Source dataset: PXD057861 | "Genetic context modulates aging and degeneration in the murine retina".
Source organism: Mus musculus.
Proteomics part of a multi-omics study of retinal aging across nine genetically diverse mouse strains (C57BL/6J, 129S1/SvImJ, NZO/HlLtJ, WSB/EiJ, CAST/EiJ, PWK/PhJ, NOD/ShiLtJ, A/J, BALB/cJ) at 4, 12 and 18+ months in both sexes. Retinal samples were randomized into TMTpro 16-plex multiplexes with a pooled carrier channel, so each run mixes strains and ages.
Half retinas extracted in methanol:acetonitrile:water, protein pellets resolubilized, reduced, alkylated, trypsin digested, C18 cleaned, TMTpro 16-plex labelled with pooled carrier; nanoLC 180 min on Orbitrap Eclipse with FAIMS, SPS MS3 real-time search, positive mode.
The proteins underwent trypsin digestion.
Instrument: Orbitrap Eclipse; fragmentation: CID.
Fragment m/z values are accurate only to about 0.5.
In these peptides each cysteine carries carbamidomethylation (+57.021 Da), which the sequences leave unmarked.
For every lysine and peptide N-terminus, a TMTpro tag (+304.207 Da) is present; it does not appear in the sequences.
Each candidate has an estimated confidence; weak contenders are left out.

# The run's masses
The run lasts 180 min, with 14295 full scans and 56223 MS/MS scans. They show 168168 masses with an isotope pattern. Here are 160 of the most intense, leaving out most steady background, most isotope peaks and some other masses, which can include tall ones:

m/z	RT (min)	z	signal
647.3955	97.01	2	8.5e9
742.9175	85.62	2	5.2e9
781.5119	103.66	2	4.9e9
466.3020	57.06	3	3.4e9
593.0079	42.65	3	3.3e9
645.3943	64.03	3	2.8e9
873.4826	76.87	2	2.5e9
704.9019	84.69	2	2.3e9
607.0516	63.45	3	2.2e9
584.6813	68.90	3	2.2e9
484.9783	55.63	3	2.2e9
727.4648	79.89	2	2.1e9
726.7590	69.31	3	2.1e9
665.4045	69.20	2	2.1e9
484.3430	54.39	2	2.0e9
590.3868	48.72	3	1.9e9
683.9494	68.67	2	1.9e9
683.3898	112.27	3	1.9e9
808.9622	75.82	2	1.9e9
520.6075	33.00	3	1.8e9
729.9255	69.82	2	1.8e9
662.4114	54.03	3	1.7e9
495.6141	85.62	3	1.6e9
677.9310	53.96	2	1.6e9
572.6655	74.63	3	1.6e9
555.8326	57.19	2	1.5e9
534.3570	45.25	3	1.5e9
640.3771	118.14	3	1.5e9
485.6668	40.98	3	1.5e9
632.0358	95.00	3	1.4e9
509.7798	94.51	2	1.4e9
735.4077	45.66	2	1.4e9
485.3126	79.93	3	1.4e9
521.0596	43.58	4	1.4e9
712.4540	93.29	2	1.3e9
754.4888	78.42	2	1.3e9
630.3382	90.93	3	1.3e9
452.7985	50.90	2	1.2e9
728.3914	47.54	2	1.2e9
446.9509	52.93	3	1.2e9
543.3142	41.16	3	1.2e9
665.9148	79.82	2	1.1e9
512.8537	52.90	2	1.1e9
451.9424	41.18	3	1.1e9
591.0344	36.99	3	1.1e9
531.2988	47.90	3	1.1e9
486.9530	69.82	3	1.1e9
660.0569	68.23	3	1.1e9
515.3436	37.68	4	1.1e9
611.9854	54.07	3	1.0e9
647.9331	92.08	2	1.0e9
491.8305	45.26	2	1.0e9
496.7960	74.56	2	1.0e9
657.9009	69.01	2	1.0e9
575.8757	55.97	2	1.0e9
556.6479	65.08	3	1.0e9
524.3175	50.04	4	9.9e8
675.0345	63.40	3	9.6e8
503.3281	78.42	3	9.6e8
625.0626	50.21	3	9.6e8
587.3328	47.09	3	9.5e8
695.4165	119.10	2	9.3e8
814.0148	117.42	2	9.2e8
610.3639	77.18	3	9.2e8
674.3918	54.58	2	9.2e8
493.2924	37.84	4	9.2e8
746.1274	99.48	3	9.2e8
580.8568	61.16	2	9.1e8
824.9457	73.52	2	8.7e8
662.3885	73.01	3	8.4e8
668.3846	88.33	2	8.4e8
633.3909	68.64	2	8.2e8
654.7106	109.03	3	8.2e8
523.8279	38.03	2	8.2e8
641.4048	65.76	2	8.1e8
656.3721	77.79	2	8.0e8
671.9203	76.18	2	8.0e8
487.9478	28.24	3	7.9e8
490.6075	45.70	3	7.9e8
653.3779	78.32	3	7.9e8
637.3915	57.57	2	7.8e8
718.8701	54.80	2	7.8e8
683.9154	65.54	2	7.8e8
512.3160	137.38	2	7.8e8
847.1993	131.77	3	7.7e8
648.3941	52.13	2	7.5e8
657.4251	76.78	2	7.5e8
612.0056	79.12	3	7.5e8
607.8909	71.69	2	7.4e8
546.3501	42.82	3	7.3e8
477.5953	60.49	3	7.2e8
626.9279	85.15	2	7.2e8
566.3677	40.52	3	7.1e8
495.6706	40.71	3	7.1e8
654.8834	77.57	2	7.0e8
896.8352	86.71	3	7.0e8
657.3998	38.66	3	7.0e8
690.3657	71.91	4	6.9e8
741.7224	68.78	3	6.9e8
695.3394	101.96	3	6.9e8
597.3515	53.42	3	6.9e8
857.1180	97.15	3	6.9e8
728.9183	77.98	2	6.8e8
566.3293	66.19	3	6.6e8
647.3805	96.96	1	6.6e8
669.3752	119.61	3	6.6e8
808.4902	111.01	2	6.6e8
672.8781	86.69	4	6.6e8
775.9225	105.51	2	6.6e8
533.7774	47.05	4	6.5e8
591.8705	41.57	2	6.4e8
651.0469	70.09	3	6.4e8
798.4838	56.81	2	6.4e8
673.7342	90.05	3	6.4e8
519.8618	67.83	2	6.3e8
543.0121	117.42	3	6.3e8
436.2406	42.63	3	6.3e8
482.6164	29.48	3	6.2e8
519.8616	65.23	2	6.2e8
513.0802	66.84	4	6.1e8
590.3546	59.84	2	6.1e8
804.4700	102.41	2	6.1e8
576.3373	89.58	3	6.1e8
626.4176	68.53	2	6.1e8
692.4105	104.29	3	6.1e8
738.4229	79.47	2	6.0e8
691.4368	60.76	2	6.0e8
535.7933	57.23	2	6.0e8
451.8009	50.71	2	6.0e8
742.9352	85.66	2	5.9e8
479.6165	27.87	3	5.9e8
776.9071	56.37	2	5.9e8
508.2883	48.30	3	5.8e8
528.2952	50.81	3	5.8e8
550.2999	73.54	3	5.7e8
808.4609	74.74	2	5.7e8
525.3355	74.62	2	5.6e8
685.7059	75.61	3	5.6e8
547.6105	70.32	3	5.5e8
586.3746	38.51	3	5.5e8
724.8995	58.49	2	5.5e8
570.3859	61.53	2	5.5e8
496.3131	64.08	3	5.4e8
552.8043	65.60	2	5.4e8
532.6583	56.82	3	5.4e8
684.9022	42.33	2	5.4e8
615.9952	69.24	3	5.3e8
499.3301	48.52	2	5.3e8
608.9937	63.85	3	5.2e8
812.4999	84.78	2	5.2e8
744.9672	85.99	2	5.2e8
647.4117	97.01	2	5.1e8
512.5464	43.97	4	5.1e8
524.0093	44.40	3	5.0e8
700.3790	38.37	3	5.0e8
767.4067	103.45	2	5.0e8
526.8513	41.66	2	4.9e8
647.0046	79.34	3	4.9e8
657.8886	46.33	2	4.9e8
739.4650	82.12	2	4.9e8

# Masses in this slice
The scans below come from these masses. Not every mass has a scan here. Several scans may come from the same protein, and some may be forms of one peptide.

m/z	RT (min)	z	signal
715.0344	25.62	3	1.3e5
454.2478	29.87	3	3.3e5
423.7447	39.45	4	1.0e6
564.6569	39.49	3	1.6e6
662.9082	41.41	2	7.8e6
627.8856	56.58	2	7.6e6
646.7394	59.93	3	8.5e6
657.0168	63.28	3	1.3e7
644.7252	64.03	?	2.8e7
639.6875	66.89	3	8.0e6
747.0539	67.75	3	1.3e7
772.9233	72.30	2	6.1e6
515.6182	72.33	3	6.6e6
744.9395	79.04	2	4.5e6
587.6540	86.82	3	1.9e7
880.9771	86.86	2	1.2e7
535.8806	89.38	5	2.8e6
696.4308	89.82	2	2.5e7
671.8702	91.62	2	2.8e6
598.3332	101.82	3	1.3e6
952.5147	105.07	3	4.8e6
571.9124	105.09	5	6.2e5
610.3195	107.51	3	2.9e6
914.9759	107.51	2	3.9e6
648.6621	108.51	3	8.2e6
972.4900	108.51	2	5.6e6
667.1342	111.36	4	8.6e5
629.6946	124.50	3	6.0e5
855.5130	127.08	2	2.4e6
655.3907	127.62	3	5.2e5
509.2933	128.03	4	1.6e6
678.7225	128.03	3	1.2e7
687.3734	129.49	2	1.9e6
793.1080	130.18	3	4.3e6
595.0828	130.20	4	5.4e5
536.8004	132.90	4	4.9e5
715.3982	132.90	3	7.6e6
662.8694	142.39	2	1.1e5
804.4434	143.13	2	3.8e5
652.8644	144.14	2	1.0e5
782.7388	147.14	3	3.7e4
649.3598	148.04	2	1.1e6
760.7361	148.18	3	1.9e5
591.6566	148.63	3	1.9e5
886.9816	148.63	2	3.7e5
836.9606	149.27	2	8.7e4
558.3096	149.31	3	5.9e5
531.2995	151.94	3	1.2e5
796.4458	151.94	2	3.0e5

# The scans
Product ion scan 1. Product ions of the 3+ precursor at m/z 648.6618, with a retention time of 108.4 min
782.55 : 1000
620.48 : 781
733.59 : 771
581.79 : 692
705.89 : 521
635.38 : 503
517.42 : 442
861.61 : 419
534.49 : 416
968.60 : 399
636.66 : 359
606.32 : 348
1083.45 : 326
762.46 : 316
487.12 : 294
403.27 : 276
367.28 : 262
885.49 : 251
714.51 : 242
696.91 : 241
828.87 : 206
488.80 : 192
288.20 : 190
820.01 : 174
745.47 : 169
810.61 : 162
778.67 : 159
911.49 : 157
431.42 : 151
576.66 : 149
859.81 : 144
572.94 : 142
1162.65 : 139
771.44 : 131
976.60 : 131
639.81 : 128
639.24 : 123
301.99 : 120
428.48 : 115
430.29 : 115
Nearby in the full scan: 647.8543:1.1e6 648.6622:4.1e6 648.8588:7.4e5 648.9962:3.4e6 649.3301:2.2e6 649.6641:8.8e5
Fragment annotation:
ion	m/z
y6+	782.55
b3+	620.48
b4+	733.59
b8++	581.79
b10++	705.89
y5+	635.38
b7++	517.42
b5+	861.61
y4+	534.49
y8+	968.60
y10++	606.32
y9+	1083.45
b11-H2O++ or y13++	762.46
y3+	403.27
b13++	885.49
b10-H2O++	696.91
b12++	828.87
y2+	288.20
b12-H2O++	820.01
y7+	911.49
b5++	431.42
b8-H2O++	572.94
b8+	1162.65
b11++	771.44
b6+	976.60
Shortlist:
* DSLLQDGEFTMDLR - 99%

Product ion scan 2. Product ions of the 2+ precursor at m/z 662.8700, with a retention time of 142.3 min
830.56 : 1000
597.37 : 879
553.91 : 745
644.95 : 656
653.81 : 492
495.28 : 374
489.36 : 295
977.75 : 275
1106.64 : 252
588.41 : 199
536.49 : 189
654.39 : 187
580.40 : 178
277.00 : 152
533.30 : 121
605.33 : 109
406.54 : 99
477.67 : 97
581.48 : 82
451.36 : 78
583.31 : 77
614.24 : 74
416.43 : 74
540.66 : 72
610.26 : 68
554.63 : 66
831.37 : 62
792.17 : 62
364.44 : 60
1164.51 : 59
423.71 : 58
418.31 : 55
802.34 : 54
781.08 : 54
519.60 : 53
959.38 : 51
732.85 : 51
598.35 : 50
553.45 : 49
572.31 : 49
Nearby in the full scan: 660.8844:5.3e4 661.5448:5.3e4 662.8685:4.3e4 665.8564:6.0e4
Fragment annotation:
ion	m/z
b5+	830.56
prec-H2O++	653.81
y4+	495.28
b6+	977.75
b7+	1106.64
b2+	533.30
b5+ isotope	831.37
b1+	418.31
Shortlist:
* LDPSIFESL - 99%

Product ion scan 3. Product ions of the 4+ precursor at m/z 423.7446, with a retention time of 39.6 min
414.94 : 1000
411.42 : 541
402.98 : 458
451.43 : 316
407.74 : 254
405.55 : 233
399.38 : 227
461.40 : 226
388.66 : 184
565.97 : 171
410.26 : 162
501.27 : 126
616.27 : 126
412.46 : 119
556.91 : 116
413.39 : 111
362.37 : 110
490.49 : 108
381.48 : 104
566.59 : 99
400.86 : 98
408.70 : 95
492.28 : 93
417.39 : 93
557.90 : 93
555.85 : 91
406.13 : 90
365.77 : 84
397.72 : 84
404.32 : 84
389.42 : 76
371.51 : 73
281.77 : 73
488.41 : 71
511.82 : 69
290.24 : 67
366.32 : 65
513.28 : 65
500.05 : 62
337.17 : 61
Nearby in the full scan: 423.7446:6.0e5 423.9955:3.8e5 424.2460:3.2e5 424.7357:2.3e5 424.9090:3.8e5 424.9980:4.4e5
Fragment annotation:
ion	m/z
y8+++	411.42
y1+	451.43
b2+	461.40
y7++	565.97
b1+	362.37
y2++	290.24
b7++	500.05
Shortlist:
* GVTEAHVDQK - 99%

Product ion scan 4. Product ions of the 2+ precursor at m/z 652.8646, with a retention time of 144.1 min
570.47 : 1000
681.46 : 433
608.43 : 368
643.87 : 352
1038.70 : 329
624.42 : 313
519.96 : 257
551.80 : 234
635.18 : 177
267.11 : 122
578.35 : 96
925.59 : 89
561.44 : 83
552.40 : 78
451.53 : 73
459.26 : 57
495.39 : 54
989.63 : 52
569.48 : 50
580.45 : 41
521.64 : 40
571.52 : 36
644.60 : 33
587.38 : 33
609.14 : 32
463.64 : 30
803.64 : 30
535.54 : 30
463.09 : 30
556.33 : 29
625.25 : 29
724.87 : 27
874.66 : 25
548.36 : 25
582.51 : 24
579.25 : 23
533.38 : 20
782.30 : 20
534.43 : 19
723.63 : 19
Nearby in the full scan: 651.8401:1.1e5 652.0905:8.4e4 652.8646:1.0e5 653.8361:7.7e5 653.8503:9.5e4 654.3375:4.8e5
Fragment annotation:
ion	m/z
b3+	681.46
prec-H2O++	643.87
b6+	1038.70
y5+	624.42
y2+	267.11
b5+	925.59
y5+ isotope	625.25
b2+	582.51
Shortlist:
* YNVPFLTF - 95%

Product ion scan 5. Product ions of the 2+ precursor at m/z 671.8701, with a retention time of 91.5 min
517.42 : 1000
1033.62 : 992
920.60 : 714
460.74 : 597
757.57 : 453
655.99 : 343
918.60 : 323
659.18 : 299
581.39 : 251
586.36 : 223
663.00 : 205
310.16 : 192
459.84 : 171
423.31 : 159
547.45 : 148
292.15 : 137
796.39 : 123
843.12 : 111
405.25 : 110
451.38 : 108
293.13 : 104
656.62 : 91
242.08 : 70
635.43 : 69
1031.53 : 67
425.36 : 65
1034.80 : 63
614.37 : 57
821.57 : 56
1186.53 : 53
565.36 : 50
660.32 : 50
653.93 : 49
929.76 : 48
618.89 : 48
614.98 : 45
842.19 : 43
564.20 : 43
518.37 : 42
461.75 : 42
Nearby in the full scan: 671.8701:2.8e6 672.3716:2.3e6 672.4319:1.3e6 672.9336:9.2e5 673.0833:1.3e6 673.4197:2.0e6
Fragment annotation:
ion	m/z
b6+	1033.62
b5+	920.60
b4+	757.57
y4+	586.36
prec-H2O++	663.00
y2+	310.16
y3+	423.31
b2+	547.45
y2-H2O+	292.15
y6+	796.39
y3-H2O+	405.25
b6+ isotope	1034.80
Shortlist:
* NQPIYIQY - 99%

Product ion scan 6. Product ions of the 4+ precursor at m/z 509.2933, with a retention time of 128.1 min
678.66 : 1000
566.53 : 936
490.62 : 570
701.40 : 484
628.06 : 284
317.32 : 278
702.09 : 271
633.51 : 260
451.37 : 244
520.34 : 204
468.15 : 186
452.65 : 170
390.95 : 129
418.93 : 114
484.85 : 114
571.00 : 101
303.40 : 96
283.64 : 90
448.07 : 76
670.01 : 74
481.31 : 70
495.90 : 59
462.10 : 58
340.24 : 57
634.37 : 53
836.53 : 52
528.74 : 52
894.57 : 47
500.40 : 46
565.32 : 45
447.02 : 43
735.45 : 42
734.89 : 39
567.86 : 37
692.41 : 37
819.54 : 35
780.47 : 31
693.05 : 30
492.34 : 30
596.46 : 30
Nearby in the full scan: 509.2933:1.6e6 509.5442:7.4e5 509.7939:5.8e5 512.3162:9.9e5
Fragment annotation:
ion	m/z
b9++	678.66
y2+	566.53
y9++	701.40
y8++	628.06
b3++	317.32
b3+	633.51
y1+	451.37
b2+	520.34
b4++	390.95
y7++	571.00
y2++	283.64
y3++	340.24
b3+ isotope	634.37
b5+	894.57
b10++	734.89
b4+	780.47
a2+	492.34
Shortlist:
* NTLFNLSNFLDK - 99%

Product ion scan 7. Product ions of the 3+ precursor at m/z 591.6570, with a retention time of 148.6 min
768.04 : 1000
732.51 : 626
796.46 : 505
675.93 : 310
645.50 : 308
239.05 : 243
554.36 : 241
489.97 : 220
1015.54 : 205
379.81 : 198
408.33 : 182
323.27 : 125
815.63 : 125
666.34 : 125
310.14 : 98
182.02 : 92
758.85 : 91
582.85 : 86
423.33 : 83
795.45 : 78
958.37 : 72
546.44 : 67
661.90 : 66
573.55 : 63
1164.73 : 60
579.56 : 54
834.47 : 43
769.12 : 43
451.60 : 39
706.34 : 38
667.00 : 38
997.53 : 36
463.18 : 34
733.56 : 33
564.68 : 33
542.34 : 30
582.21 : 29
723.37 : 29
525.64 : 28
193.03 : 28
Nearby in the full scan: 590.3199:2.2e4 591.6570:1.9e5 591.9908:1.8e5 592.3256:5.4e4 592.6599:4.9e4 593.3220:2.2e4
Fragment annotation:
ion	m/z
b12++	768.04
b11++	732.51
b13++	796.46
b10++	675.93
b4+	645.50
y2+	239.05
b8++	554.36
b7++	489.97
y9+	1015.54
b5++	379.81
b6++	408.33
b4++	323.27
b6+	815.63
y6+	666.34
y3+	310.14
y1+	182.02
b12-H2O++	758.85
b9++	582.85
y4+	423.33
y7+	795.45
y8+	958.37
b3+	546.44
y12-H2O++	661.90
b9+	1164.73
b10-H2O++	667.00
y9-H2O+	997.53
Shortlist:
* GALVLGYEGWLAGY - 99%

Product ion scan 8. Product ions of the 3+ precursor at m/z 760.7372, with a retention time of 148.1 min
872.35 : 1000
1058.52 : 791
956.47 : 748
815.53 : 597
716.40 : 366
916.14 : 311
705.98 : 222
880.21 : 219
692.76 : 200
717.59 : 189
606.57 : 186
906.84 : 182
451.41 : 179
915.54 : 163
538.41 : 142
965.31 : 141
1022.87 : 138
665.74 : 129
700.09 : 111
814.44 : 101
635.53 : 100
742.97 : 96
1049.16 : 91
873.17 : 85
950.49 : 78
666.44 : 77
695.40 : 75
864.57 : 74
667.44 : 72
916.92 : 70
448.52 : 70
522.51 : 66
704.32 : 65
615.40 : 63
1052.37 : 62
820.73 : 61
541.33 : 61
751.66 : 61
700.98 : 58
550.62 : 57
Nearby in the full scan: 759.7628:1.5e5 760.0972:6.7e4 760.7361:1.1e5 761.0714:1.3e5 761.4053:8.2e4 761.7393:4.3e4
Fragment annotation:
ion	m/z
b15++	872.35
b19++	1058.52
b17-H2O++	956.47
b14++	815.53
b5+	716.40
b5+ isotope	717.59
b10-H2O++	606.57
b16-H2O++	906.84
y4+	451.41
b16++	915.54
y5+	538.41
b17++	965.31
b18++	1022.87
b11++	665.74
b19-H2O++	1049.16
y9+	950.49
b10++	615.40
Shortlist:
* GASPVPESSLTADLLSVDAF - 60%

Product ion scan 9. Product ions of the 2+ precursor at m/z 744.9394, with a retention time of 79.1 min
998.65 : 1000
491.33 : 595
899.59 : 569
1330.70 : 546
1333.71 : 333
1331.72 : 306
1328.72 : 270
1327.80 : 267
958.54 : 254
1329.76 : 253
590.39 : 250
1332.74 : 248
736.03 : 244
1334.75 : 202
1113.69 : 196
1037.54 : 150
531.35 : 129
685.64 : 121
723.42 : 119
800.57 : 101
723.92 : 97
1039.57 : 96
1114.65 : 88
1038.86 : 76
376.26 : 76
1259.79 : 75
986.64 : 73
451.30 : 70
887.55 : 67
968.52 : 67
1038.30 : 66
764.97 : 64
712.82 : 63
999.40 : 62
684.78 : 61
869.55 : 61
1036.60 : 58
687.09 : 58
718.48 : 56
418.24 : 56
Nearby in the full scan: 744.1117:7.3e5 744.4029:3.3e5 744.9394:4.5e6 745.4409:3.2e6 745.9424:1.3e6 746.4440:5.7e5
Fragment annotation:
ion	m/z
y9+	998.65
b2+	491.33
y8+	899.59
b3+	590.39
prec-H2O++	736.03
y10+	1113.69
b5+	800.57
b1+	376.26
b7+	986.64
b6+	887.55
b7-H2O+	968.52
b6-H2O+	869.55
Shortlist:
* ADVPLSVQSLR - 99%

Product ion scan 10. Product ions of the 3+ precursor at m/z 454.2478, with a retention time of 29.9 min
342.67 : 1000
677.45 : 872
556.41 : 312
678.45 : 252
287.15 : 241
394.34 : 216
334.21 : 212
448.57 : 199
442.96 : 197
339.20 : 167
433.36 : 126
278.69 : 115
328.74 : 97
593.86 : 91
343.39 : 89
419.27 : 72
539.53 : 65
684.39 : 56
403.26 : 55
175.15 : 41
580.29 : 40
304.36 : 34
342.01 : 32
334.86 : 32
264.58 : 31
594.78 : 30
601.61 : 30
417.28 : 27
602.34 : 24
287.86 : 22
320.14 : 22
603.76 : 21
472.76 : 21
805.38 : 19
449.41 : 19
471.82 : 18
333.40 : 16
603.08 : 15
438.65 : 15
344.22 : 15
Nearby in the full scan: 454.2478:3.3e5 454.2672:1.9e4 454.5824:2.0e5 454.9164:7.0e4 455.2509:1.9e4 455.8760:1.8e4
Fragment annotation:
ion	m/z
b3++	342.67
y5+	677.45
b2+	556.41
y5+ isotope	678.45
y2-NH3+	287.15
y6-H2O++	394.34
prec-H2O+++	448.57
y5++	339.20
b2++	278.69
b7++	593.86
b1+	419.27
b3+	684.39
y6++	403.26
y1+	175.15
y4+	580.29
y3+	417.28
b5++	472.76
y6+	805.38
Shortlist:
* NHQPYLER - 99%

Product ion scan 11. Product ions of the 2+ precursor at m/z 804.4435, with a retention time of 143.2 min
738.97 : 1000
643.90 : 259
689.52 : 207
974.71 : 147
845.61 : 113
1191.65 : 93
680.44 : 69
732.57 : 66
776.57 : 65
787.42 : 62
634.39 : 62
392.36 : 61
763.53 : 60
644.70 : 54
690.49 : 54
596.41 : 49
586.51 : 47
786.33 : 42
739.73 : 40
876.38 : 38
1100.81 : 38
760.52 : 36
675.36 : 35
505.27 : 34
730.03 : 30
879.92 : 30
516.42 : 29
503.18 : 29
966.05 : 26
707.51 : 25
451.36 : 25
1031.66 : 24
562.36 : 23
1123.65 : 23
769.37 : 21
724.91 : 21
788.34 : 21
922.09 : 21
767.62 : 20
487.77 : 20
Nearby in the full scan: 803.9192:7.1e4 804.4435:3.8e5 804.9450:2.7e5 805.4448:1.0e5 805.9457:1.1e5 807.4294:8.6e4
Fragment annotation:
ion	m/z
b6+	974.71
b5+	845.61
b8+	1191.65
b4+	732.57
y5+	634.39
b1+	392.36
y6+	763.53
b2+	505.27
b7+	1031.66
Shortlist:
* SLQVLEGCWVL - 99%

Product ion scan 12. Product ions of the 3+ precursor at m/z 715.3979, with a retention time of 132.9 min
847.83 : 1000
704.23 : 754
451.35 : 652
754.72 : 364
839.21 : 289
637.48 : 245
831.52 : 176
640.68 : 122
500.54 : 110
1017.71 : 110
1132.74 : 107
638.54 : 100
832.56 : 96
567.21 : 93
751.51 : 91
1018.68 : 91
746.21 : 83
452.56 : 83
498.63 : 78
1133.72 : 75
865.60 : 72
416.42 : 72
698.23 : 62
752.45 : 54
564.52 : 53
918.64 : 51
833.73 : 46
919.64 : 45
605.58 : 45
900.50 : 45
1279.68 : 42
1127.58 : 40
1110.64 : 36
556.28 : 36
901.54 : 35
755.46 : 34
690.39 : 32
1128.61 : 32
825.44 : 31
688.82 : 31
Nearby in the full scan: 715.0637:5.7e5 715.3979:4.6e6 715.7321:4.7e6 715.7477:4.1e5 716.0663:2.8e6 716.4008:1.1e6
Fragment annotation:
ion	m/z
b11++	847.83
y1+	451.35
b10++	754.72
y2+	637.48
b4+	831.52
b8++	640.68
b6-H2O++	500.54
b6+	1017.71
b7+	1132.74
y2+ isotope	638.54
b4+ isotope	832.56
b7++	567.21
y3+	751.51
b7+ isotope	1133.72
y4+	865.60
y3+ isotope	752.45
y6++	564.52
b5+	918.64
b8+	1279.68
y6+	1127.58
y6-NH3+	1110.64
y6+ isotope	1128.61
Shortlist:
* LNWLSVDFNNWK - 99%

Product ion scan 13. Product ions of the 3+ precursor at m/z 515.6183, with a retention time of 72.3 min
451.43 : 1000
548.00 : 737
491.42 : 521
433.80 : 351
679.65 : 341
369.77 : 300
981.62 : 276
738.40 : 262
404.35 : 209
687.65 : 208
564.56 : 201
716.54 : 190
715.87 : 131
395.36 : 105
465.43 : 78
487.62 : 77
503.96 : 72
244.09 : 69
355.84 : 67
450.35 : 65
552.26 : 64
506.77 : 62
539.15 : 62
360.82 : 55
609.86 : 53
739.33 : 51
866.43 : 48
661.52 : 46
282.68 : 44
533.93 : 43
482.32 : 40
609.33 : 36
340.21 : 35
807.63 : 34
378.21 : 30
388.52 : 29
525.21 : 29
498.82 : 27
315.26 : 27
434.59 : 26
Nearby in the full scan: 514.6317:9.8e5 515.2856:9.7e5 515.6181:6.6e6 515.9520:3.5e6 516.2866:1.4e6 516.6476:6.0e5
Fragment annotation:
ion	m/z
y1+	451.43
b6++	548.00
b5++	491.42
b4++	433.80
y3+	679.65
b3++	369.77
b5+	981.62
b3+	738.40
y4++	404.35
y2+	564.56
y4-H2O++	395.36
b1+	465.43
b2+	552.26
b3+ isotope	739.33
b4+	866.43
y3-H2O+	661.52
b5-H2O++	482.32
y4+	807.63
Shortlist:
* CSWQDLK - 90%

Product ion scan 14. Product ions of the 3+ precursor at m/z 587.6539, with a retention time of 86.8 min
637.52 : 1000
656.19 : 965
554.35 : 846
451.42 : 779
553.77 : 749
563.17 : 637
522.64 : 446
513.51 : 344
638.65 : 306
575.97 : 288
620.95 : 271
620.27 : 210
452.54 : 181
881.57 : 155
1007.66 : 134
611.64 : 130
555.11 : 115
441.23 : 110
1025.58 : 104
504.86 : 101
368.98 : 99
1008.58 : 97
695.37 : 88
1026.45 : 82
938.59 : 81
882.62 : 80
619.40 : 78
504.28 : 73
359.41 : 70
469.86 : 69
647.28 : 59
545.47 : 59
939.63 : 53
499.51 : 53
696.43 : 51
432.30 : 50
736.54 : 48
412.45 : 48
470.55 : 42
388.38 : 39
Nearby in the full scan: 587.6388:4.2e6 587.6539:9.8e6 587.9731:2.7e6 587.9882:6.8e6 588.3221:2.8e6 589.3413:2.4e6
Fragment annotation:
ion	m/z
y3+	637.52
b9++	656.19
y1+	451.42
b7++	563.17
y2+	522.64
b6++	513.51
y3+ isotope	638.65
b8++	620.27
y1+ isotope	452.54
b4+	881.57
b6-H2O+	1007.66
b8-H2O++	611.64
y6++ or b4++	441.23
b6+	1025.58
y4++	368.98
b6-H2O+ isotope	1008.58
b3+	695.37
b6+ isotope	1026.45
b5+	938.59
b4+ isotope	882.62
y3-H2O+	619.40
b5++	469.86
b5+ isotope	939.63
b3+ isotope	696.43
y4+	736.54
y5++	412.45
Shortlist:
* FQDWGSVDAK - 99%

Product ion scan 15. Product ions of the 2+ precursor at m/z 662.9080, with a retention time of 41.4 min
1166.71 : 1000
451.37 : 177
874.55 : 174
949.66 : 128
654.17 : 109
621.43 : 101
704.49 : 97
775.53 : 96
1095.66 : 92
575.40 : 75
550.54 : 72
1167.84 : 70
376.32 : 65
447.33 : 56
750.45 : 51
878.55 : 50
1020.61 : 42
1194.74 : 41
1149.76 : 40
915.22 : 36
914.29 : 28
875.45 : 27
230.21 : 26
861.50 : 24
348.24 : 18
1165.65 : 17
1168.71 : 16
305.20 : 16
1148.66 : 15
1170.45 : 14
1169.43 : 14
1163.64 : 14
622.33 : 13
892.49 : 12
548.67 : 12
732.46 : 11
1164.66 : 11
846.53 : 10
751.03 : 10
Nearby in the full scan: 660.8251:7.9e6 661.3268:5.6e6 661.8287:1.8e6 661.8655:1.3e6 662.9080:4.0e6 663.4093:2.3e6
Fragment annotation:
ion	m/z
y1+	451.37
b6+	874.55
y6+	949.66
prec-H2O++	654.17
y3+	621.43
b4+	704.49
b5+	775.53
b3+	575.40
y2+	550.54
b1+	376.32
b2+	447.33
y4+	750.45
y5+	878.55
b6+ isotope	875.45
y5-NH3+	861.50
y3+ isotope	622.33
Shortlist:
* AAQEAVK - 99%

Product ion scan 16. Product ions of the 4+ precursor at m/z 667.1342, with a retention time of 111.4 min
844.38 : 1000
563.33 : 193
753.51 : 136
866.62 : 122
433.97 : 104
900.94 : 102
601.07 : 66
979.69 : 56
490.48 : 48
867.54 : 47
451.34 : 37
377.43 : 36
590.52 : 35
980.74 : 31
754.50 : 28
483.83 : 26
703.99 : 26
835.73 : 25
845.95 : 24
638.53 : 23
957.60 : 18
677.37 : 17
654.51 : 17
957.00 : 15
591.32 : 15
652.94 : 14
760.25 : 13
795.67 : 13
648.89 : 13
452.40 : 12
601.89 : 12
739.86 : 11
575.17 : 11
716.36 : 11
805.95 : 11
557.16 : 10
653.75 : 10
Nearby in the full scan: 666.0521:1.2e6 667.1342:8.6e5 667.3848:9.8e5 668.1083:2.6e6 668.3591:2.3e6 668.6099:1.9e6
Fragment annotation:
ion	m/z
y14++	844.38
y4-NH3+ or y14+++	563.33
b4+	753.51
b5+	866.62
b5++	433.97
y15++	900.94
y15+++	601.07
b6+	979.69
b5+ isotope	867.54
b3+	590.52
b6+ isotope	980.74
b4+ isotope	754.50
y16+++	638.53
Shortlist:
* TLAYLLPAIVHINHQPYLER - 99%

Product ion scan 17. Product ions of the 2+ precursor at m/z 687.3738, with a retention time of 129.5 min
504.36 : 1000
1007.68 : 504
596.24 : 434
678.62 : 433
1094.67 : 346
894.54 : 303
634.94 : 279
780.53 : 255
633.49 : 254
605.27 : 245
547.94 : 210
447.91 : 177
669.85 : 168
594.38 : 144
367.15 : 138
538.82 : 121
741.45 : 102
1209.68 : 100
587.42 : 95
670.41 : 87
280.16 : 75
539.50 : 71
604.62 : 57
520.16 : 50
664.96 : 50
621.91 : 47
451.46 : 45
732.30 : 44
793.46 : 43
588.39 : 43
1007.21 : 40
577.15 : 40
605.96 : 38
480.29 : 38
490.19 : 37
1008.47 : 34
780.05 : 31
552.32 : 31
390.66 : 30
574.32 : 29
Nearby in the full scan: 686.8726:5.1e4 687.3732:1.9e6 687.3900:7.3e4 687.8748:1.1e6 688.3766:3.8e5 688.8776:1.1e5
Against scan 6, the neutral mass is about 660.41 Da lighter. Recurring here: scan 6's b3+, b4+ and b5+.
Fragment annotation:
ion	m/z
b6+	1007.68
prec-H2O++	678.62
b7+	1094.67
b5+	894.54
b4+	780.53
b3+	633.49
y5+	594.38
y3+	367.15
y6+	741.45
y2+	280.16
y4+	480.29
Shortlist:
* NTLFNLSNF - 99%

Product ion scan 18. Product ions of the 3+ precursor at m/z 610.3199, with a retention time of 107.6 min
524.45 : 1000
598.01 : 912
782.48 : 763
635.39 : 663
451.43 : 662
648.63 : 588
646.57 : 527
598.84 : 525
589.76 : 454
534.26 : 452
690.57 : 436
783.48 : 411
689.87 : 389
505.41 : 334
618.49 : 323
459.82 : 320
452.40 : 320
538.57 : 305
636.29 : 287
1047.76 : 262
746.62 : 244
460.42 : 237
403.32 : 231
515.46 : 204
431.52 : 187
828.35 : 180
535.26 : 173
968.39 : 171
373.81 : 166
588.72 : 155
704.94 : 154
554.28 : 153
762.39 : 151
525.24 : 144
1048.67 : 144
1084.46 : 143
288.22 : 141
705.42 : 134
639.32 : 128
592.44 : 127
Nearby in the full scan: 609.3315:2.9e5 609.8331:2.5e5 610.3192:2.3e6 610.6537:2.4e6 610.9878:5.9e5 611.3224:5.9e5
Against scan 1, the neutral mass is about 115.03 Da lighter. Recurring here: scan 1's y2+, y3+, y4+, y5+, y6+ and y8+. Moved by the same mass, divided by the ion's charge: that scan's b3+ to 505.41 (b2+ here), b4+ to 618.49 (b3+ here), b5+ to 746.62 (b4+ here), b5++ to 373.81 (b4++ here), b7++ to 459.82 (b6++ here).
Fragment annotation:
ion	m/z
b7++	524.45
b8++	598.01
y6+	782.48
y5+	635.39
b9++	648.63
y4+	534.26
y6+ isotope	783.48
b2+	505.41
b3+	618.49
b6++	459.82
y5+ isotope	636.29
b7+	1047.76
b4+	746.62
y3+	403.32
b7-H2O++	515.46
b5++	431.52
b12++	828.35
y4+ isotope	535.26
y8+	968.39
b4++	373.81
b10-H2O++	704.94
b11-H2O++	762.39
b7+ isotope	1048.67
y2+	288.22
b9-H2O++	639.32
Shortlist:
* SLLQDGEFTMDLR - 99%

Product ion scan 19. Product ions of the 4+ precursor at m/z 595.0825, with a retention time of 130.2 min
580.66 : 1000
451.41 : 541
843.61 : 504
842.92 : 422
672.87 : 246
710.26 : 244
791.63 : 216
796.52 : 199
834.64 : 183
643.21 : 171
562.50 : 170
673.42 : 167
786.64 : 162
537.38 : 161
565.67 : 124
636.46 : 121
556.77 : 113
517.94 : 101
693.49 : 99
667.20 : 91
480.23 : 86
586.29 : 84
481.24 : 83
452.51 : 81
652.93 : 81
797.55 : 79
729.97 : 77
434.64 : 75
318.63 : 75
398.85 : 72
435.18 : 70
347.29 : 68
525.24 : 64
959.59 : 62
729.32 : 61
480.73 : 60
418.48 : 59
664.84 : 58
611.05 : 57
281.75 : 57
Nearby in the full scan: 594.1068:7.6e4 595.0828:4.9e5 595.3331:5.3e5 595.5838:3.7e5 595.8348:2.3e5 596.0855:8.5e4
Fragment annotation:
ion	m/z
y2+	580.66
y1+	451.41
b12++	842.92
b9++	672.87
y10++	710.26
y11++	791.63
b4+	796.52
y2-H2O+	562.50
b11++	786.64
a2+ or b6++	537.38
b3+	636.46
y3+	693.49
y1+ isotope	452.51
y9++	652.93
b4+ isotope	797.55
b4++	398.85
y3++	347.29
b5+	959.59
b1+	418.48
Shortlist:
* LFACYNDGVINLLEK - 99%

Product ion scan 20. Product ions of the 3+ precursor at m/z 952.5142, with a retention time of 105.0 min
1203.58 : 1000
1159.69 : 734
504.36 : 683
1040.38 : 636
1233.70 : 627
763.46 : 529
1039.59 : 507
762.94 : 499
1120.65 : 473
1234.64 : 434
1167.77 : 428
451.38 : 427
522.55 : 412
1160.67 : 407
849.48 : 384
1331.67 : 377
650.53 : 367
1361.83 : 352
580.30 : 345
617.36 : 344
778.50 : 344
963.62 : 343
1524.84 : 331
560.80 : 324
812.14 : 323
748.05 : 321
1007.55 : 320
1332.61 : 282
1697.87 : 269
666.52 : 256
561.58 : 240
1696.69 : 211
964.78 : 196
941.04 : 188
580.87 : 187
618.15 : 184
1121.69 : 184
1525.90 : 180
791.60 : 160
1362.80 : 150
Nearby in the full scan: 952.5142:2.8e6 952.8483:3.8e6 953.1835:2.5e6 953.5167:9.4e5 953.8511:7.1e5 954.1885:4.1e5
Fragment annotation:
ion	m/z
b19++	1203.58
y8+	1159.69
y2-H2O+	504.36
b8+	1233.70
b16++	1039.59
b10++	762.94
b7+	1120.65
b8+ isotope	1234.64
b18++	1167.77
y1+	451.38
y2+	522.55
y8+ isotope	1160.67
y5+	849.48
y10+	1331.67
y3+	650.53
b9+	1361.83
y4+	778.50
y6+	963.62
b10+	1524.84
y12++	812.14
y11++	748.05
b6+	1007.55
y10+ isotope	1332.61
b12+ isotope	1697.87
y10++	666.52
b12+	1696.69
y6+ isotope	964.78
b7+ isotope	1121.69
b10+ isotope	1525.90
b11++	791.60
b9+ isotope	1362.80
Shortlist:
* NNQFQALLQYGDPVNAQQAK - 99%

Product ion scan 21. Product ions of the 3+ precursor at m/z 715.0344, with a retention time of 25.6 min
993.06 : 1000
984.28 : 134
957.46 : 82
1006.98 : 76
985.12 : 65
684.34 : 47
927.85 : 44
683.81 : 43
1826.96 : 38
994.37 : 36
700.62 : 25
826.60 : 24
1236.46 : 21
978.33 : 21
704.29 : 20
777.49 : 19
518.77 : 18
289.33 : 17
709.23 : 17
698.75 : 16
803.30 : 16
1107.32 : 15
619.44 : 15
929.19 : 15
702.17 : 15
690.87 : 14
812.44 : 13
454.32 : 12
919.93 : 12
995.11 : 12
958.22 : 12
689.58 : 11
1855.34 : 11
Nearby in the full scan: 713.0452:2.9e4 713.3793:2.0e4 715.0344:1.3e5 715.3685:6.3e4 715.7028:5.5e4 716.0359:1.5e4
Fragment annotation:
ion	m/z
y9++	684.34
b12++	927.85
b9+	1236.46
b7+	978.33
Shortlist:
* GGQTESNEEGKENR - 90%

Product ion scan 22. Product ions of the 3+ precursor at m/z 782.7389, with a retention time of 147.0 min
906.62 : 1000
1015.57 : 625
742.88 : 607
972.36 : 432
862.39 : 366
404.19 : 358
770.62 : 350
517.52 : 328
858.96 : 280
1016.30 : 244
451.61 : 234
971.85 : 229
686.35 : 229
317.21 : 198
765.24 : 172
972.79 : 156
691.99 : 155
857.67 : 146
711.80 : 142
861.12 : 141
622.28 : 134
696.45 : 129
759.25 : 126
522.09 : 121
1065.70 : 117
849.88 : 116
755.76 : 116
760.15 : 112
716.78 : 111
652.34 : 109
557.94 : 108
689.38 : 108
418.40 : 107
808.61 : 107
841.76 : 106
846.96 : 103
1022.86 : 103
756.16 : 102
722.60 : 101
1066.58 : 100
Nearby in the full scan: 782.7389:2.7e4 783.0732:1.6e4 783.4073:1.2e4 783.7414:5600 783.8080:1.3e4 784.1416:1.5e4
Fragment annotation:
ion	m/z
b13-H2O++	906.62
b15++	1015.57
b10++	742.88
b14++	972.36
y8+	862.39
y4+	404.19
b12++	858.96
b3+ or b9++	686.35
y3+	317.21
b12-H2O++	849.88
y13++	716.78
y12++	652.34
b7++	557.94
b11++	808.61
Shortlist:
* MYSVEEAEQLMTLISAAR - 90%

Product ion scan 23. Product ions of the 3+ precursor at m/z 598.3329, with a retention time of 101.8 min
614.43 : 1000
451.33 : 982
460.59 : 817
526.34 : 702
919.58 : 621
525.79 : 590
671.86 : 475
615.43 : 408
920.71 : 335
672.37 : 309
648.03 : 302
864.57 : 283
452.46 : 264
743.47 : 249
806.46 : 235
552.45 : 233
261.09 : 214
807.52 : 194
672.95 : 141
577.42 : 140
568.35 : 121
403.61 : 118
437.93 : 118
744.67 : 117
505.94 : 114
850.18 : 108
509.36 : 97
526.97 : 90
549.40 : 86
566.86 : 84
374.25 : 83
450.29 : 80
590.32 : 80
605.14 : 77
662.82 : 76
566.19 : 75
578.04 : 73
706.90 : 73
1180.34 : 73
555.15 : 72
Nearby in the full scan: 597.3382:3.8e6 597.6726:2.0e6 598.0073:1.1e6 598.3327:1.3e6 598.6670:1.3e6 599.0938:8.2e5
Fragment annotation:
ion	m/z
y2+	614.43
y1+	451.33
b5++	460.59
b5+	919.58
b6++	525.79
b8++	671.86
y2+ isotope	615.43
b5+ isotope	920.71
y1+ isotope	452.46
y3+	743.47
b4+	806.46
b4++	403.61
y4++	437.93
y3+ isotope	744.67
b7++	590.32
b8-H2O++	662.82
Shortlist:
* LQMELMEYK - 99%

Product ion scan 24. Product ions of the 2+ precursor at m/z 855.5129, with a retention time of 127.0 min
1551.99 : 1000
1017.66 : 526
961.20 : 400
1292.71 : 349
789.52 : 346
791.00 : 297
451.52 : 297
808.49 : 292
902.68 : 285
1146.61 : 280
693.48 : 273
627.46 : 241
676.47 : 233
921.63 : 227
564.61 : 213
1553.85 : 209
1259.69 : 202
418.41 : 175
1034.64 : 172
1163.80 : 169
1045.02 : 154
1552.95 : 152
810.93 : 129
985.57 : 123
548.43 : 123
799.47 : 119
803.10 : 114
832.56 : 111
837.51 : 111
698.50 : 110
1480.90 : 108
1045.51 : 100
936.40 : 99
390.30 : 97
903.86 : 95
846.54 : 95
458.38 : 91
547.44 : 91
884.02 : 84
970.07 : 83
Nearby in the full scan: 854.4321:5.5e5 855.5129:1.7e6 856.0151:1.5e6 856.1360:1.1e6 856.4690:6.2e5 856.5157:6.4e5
Fragment annotation: no ion series assigned
Shortlist: unassigned

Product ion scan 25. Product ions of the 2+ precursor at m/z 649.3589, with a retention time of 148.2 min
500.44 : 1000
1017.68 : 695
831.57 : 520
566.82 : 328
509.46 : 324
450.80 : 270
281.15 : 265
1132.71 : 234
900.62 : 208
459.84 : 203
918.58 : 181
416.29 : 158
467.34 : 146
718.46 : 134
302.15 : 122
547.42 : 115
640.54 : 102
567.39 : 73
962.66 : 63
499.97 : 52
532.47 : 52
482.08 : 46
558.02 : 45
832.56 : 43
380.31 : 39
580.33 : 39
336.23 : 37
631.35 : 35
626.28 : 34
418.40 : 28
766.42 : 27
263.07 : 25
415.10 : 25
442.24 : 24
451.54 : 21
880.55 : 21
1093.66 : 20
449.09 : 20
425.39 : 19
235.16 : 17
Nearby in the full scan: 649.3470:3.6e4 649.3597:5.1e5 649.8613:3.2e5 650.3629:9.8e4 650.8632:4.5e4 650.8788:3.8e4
Against scan 12, this peptide measures about 846.47 Da lighter. Recurring here: that scan's b4+, b5+, b6+ and b7+. Moved by the same mass: that scan's y6+ to 281.15 (y2+ here).
Fragment annotation:
ion	m/z
b6+	1017.68
b4+	831.57
y2+	281.15
b7+	1132.71
b5-H2O+	900.62
b5+	918.58
y4+	467.34
b3+	718.46
prec-H2O++	640.54
b2+	532.47
b4+ isotope	832.56
y3+	380.31
y5+	580.33
b1+	418.40
y6+	766.42
y7+	880.55
Shortlist:
* LNWLSVDF - 99%

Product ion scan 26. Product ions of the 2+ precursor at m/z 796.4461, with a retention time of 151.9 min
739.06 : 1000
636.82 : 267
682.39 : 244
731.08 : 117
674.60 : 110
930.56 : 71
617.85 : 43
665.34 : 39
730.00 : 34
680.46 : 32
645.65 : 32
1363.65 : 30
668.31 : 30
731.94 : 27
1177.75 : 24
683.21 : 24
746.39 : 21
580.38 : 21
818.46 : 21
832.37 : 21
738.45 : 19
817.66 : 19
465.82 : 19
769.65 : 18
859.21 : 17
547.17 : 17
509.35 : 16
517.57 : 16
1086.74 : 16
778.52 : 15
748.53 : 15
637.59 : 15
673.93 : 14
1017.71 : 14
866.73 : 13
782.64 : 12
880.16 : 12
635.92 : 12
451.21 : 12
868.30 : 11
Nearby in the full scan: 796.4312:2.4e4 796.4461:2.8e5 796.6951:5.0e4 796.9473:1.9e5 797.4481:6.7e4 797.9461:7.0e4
Fragment annotation:
ion	m/z
b7+	930.56
b4+	645.65
b10+	1363.65
b9+	1177.75
b5+	746.39
Shortlist:
* LAGVTALSCWLP - 90%

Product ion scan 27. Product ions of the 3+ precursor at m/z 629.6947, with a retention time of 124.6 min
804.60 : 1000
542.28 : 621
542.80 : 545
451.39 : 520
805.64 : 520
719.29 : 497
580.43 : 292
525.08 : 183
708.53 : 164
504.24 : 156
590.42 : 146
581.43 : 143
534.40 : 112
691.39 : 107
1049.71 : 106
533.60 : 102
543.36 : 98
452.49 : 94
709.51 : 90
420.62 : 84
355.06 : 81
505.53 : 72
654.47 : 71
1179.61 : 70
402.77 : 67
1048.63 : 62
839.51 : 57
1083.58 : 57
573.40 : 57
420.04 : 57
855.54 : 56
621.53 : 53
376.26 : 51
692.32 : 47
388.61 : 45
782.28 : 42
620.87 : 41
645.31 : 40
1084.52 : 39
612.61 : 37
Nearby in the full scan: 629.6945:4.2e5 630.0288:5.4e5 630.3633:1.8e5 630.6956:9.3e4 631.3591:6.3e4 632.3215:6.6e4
Fragment annotation:
ion	m/z
b4+	804.60
y6++	542.28
y1+	451.39
b4+ isotope	805.64
b9++	719.29
y2+	580.43
b6++	525.08
y3+	708.53
y2+ isotope	581.43
b3+	691.39
y6-H2O++	533.60
y1+ isotope	452.49
y3+ isotope	709.51
y4++	420.62
y3++	355.06
b2+	505.53
b8++	654.47
b4++	402.77
b6+	1048.63
y4+	839.51
y6+	1083.58
b3+ isotope	692.32
y6+ isotope	1084.52
Shortlist:
* ISWIPFMQEK - 99%

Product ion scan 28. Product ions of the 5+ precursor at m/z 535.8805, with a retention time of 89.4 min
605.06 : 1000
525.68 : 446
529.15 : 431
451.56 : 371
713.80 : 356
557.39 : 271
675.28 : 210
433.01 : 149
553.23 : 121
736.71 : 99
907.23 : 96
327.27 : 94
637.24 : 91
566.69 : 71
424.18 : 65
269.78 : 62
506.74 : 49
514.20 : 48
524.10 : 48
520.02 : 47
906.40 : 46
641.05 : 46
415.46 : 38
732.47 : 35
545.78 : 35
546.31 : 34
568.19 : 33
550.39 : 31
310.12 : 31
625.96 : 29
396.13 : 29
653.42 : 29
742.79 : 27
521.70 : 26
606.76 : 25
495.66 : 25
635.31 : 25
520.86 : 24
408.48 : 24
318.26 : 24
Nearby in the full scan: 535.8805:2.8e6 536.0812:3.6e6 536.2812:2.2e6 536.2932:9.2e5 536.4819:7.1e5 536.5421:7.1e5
Fragment annotation:
ion	m/z
b12+++	605.06
y1+	451.56
b15+++	713.80
b14+++	675.28
y5++	433.01
b16-H2O+++ or b16-NH3+++	736.71
y3++	327.27
b13+++	637.24
b12++	906.40
y3+	653.42
Shortlist:
* HLNEIDLFHCIDPNDSK - 80%

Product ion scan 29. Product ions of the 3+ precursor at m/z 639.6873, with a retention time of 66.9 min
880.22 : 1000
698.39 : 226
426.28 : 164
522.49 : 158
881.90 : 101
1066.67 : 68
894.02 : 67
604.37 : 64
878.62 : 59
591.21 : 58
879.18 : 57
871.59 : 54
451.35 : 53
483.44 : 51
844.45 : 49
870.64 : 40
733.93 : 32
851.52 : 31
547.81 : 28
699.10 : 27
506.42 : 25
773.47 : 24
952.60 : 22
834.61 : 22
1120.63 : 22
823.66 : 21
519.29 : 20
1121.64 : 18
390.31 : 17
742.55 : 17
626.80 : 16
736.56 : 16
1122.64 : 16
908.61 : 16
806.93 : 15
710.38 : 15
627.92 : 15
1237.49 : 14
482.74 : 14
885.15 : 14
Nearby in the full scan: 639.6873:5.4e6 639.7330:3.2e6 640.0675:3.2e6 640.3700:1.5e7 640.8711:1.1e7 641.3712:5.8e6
Relative to scan 14, the neutral mass is about 156.10 Da heavier. The peaks in common include that scan's y1+ and y2+. Shifted by that mass, divided by the ion's charge: that scan's b3+ to 851.52 (b4+ here), b5++ to 547.81 (b6++ here), b8++ to 698.39 (b9++ here), b9++ to 733.93 (b10++ here).
Fragment annotation:
ion	m/z
b9++	698.39
b4++	426.28
y2+	522.49
y7+	1066.67
y1+	451.35
b10++	733.93
b4+	851.52
b6++	547.81
b5++	519.29
Shortlist:
* RFQDWGSVDAK - 99%

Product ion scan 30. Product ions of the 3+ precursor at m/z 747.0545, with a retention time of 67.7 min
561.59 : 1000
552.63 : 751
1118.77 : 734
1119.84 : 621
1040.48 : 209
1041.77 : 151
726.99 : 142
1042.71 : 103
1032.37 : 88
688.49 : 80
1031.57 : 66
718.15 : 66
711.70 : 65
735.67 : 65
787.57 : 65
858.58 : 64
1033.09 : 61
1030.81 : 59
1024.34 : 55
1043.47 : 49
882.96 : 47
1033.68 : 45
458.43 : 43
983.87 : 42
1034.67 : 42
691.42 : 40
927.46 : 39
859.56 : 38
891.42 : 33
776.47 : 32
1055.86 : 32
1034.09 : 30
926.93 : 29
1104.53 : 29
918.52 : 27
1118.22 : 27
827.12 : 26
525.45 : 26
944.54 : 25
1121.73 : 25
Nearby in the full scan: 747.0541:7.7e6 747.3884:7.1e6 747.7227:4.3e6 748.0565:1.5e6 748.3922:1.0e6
Fragment annotation: no ion series assigned
Shortlist: no confident match

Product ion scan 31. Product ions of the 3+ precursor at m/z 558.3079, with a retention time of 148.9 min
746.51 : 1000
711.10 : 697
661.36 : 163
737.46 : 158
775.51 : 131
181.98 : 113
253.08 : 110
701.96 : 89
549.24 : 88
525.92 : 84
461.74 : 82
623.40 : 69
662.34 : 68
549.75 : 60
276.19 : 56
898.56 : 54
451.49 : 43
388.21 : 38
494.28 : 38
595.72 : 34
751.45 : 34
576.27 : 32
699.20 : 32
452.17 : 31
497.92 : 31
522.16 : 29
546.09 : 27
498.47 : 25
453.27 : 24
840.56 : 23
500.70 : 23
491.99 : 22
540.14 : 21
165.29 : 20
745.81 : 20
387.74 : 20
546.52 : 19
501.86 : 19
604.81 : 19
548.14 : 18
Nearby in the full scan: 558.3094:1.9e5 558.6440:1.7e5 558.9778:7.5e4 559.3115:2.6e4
Fragment annotation:
ion	m/z
b11++	746.51
b10++	711.10
b9++	661.36
b11-H2O++	737.46
b4+	775.51
y1+	181.98
y2+	253.08
b10-H2O++	701.96
b6++	525.92
b5++	461.74
y6+	623.40
y8+	898.56
y7+	751.45
b7++	576.27
Shortlist:
* LDEIFQTGLVAY - 90%

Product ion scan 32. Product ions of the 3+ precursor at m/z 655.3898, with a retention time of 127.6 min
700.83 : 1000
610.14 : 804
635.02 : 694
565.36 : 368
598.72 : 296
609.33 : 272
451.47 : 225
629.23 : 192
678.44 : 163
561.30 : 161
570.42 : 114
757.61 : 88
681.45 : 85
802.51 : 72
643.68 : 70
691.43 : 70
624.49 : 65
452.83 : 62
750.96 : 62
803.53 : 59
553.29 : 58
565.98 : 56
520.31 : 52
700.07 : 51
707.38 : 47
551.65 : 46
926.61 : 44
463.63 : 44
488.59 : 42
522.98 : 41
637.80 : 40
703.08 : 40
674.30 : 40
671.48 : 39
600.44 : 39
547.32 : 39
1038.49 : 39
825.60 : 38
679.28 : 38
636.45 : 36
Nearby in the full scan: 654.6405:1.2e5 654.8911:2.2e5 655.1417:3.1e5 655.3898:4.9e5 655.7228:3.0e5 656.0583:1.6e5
Compared with scan 4, the neutral mass is about 659.43 Da heavier. The peaks in common include scan 4's b3+ and b6+. Shifted by that mass: scan 4's y2+ to 926.61 (y5+ here).
Fragment annotation:
ion	m/z
b9++	700.83
b8-H2O++	635.02
y2+	565.36
y1+	451.47
y3+	678.44
b7-H2O++	561.30
b7++	570.42
b10++	757.61
b3+	681.45
y5+	926.61
b6+	1038.49
y4+	825.60
y3+ isotope	679.28
Shortlist:
* YNVPFLTFINK - 90%

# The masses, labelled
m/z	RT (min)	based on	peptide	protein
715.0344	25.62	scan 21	GGQTESNEEGKENR	Ubap2l
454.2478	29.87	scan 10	NHQPYLER	Ddx17
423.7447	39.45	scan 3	GVTEAHVDQK	Gatd3
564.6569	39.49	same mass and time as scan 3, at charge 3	GVTEAHVDQK	Gatd3
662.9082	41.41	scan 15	AAQEAVK	Hnrnpr
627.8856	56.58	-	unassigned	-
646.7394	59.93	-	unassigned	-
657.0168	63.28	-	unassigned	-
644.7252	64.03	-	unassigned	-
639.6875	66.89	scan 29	RFQDWGSVDAK	Crygc
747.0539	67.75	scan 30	unassigned	-
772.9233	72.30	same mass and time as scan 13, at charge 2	CSWQDLK	Srsf4 (or a close relative)
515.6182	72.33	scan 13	CSWQDLK	Srsf4 (or a close relative)
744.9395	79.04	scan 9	ADVPLSVQSLR	Bbs1
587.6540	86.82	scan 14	FQDWGSVDAK	Crygc
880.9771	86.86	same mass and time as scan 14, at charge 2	FQDWGSVDAK	Crygc
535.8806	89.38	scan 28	HLNEIDLFHCIDPNDSK (uncertain)	Ptges3, if the peptide is right
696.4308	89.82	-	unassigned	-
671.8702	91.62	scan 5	NQPIYIQY	Ptbp2
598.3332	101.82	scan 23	LQMELMEYK	Kif21a (or a close relative)
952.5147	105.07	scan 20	NNQFQALLQYGDPVNAQQAK	Ptbp2
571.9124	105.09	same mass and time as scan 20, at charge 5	NNQFQALLQYGDPVNAQQAK	Ptbp2
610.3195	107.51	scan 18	SLLQDGEFTMDLR	Pfn1
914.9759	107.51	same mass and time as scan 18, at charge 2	SLLQDGEFTMDLR	Pfn1
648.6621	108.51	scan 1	DSLLQDGEFTMDLR	Pfn1
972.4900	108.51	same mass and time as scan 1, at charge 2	DSLLQDGEFTMDLR	Pfn1
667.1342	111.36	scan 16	TLAYLLPAIVHINHQPYLER	Ddx17
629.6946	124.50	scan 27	ISWIPFMQEK	Oga
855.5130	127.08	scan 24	unassigned	-
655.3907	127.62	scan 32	YNVPFLTFINK	Gfm1
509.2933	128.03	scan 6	NTLFNLSNFLDK	Snap91 (or a close relative)
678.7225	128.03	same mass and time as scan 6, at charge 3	NTLFNLSNFLDK	Snap91 (or a close relative)
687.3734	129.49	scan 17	NTLFNLSNF	Snap91 (or a close relative)
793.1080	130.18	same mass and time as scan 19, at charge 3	LFACYNDGVINLLEK	Snap91
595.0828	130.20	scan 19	LFACYNDGVINLLEK	Snap91
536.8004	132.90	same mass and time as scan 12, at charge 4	LNWLSVDFNNWK	Ptges3
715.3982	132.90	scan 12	LNWLSVDFNNWK	Ptges3
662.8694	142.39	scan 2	LDPSIFESL	Ruvbl1
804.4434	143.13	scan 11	SLQVLEGCWVL	Crygc
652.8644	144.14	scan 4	YNVPFLTF	Gfm1
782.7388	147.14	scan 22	MYSVEEAEQLMTLISAAR	Oga
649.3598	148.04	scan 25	LNWLSVDF	Ptges3
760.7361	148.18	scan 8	GASPVPESSLTADLLSVDAF (uncertain)	Snap91, if the peptide is right
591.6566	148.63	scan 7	GALVLGYEGWLAGY	Vdac1
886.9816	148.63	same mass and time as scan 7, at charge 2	GALVLGYEGWLAGY	Vdac1
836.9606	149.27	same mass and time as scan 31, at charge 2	LDEIFQTGLVAY	Hnrnpr
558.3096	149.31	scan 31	LDEIFQTGLVAY	Hnrnpr
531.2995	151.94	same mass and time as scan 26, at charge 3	LAGVTALSCWLP	Lypla1
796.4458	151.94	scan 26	LAGVTALSCWLP	Lypla1

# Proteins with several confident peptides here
- Scans 1 and 18: 2 peptides of Profilin-1 (Pfn1, P62962). These scans cover residues 76-89 of its 140 residues.
- Scans 4 and 32: 2 peptides of Elongation factor G, mitochondrial (Gfm1, Q8K0D5). These scans cover residues 166-176 of its 751 residues.
- Scans 5 and 20: 2 peptides of Polypyrimidine tract-binding protein 2 (Ptbp2, Q91Z31). These scans cover residues 123-130 and 216-235 of its 531 residues.
- Scans 6, 17 and 19: 3 peptides of Clathrin coat assembly protein AP180 (Snap91, Q61548). These scans cover residues 101-112 and 207-221 of its 901 residues. 2 of the peptides could also come from a close relative. Scan 8 may belong here too.
- Scans 10 and 16: 2 peptides of Probable ATP-dependent RNA helicase DDX17 (Ddx17, Q501J6). These scans cover residues 143-162 of its 650 residues.
- Scans 11, 14 and 29: 3 peptides of Gamma-crystallin C (Crygc, Q61597). These scans cover residues 123-133 and 153-163 of its 174 residues.
- Scans 12 and 25: 2 peptides of Prostaglandin E synthase 3 (Ptges3, Q9R0Q7). These scans cover residues 96-107 of its 160 residues. Scan 28 may belong here too.
- Scans 15 and 31: 2 peptides of Heterogeneous nuclear ribonucleoprotein Q (Hnrnpr, Q8VHM5). These scans cover residues 46-57 and 218-224 of its 632 residues.
- Scans 22 and 27: 2 peptides of Protein O-GlcNAcase (Oga, Q9EQQ9). These scans cover residues 110-127 and 795-804 of its 916 residues.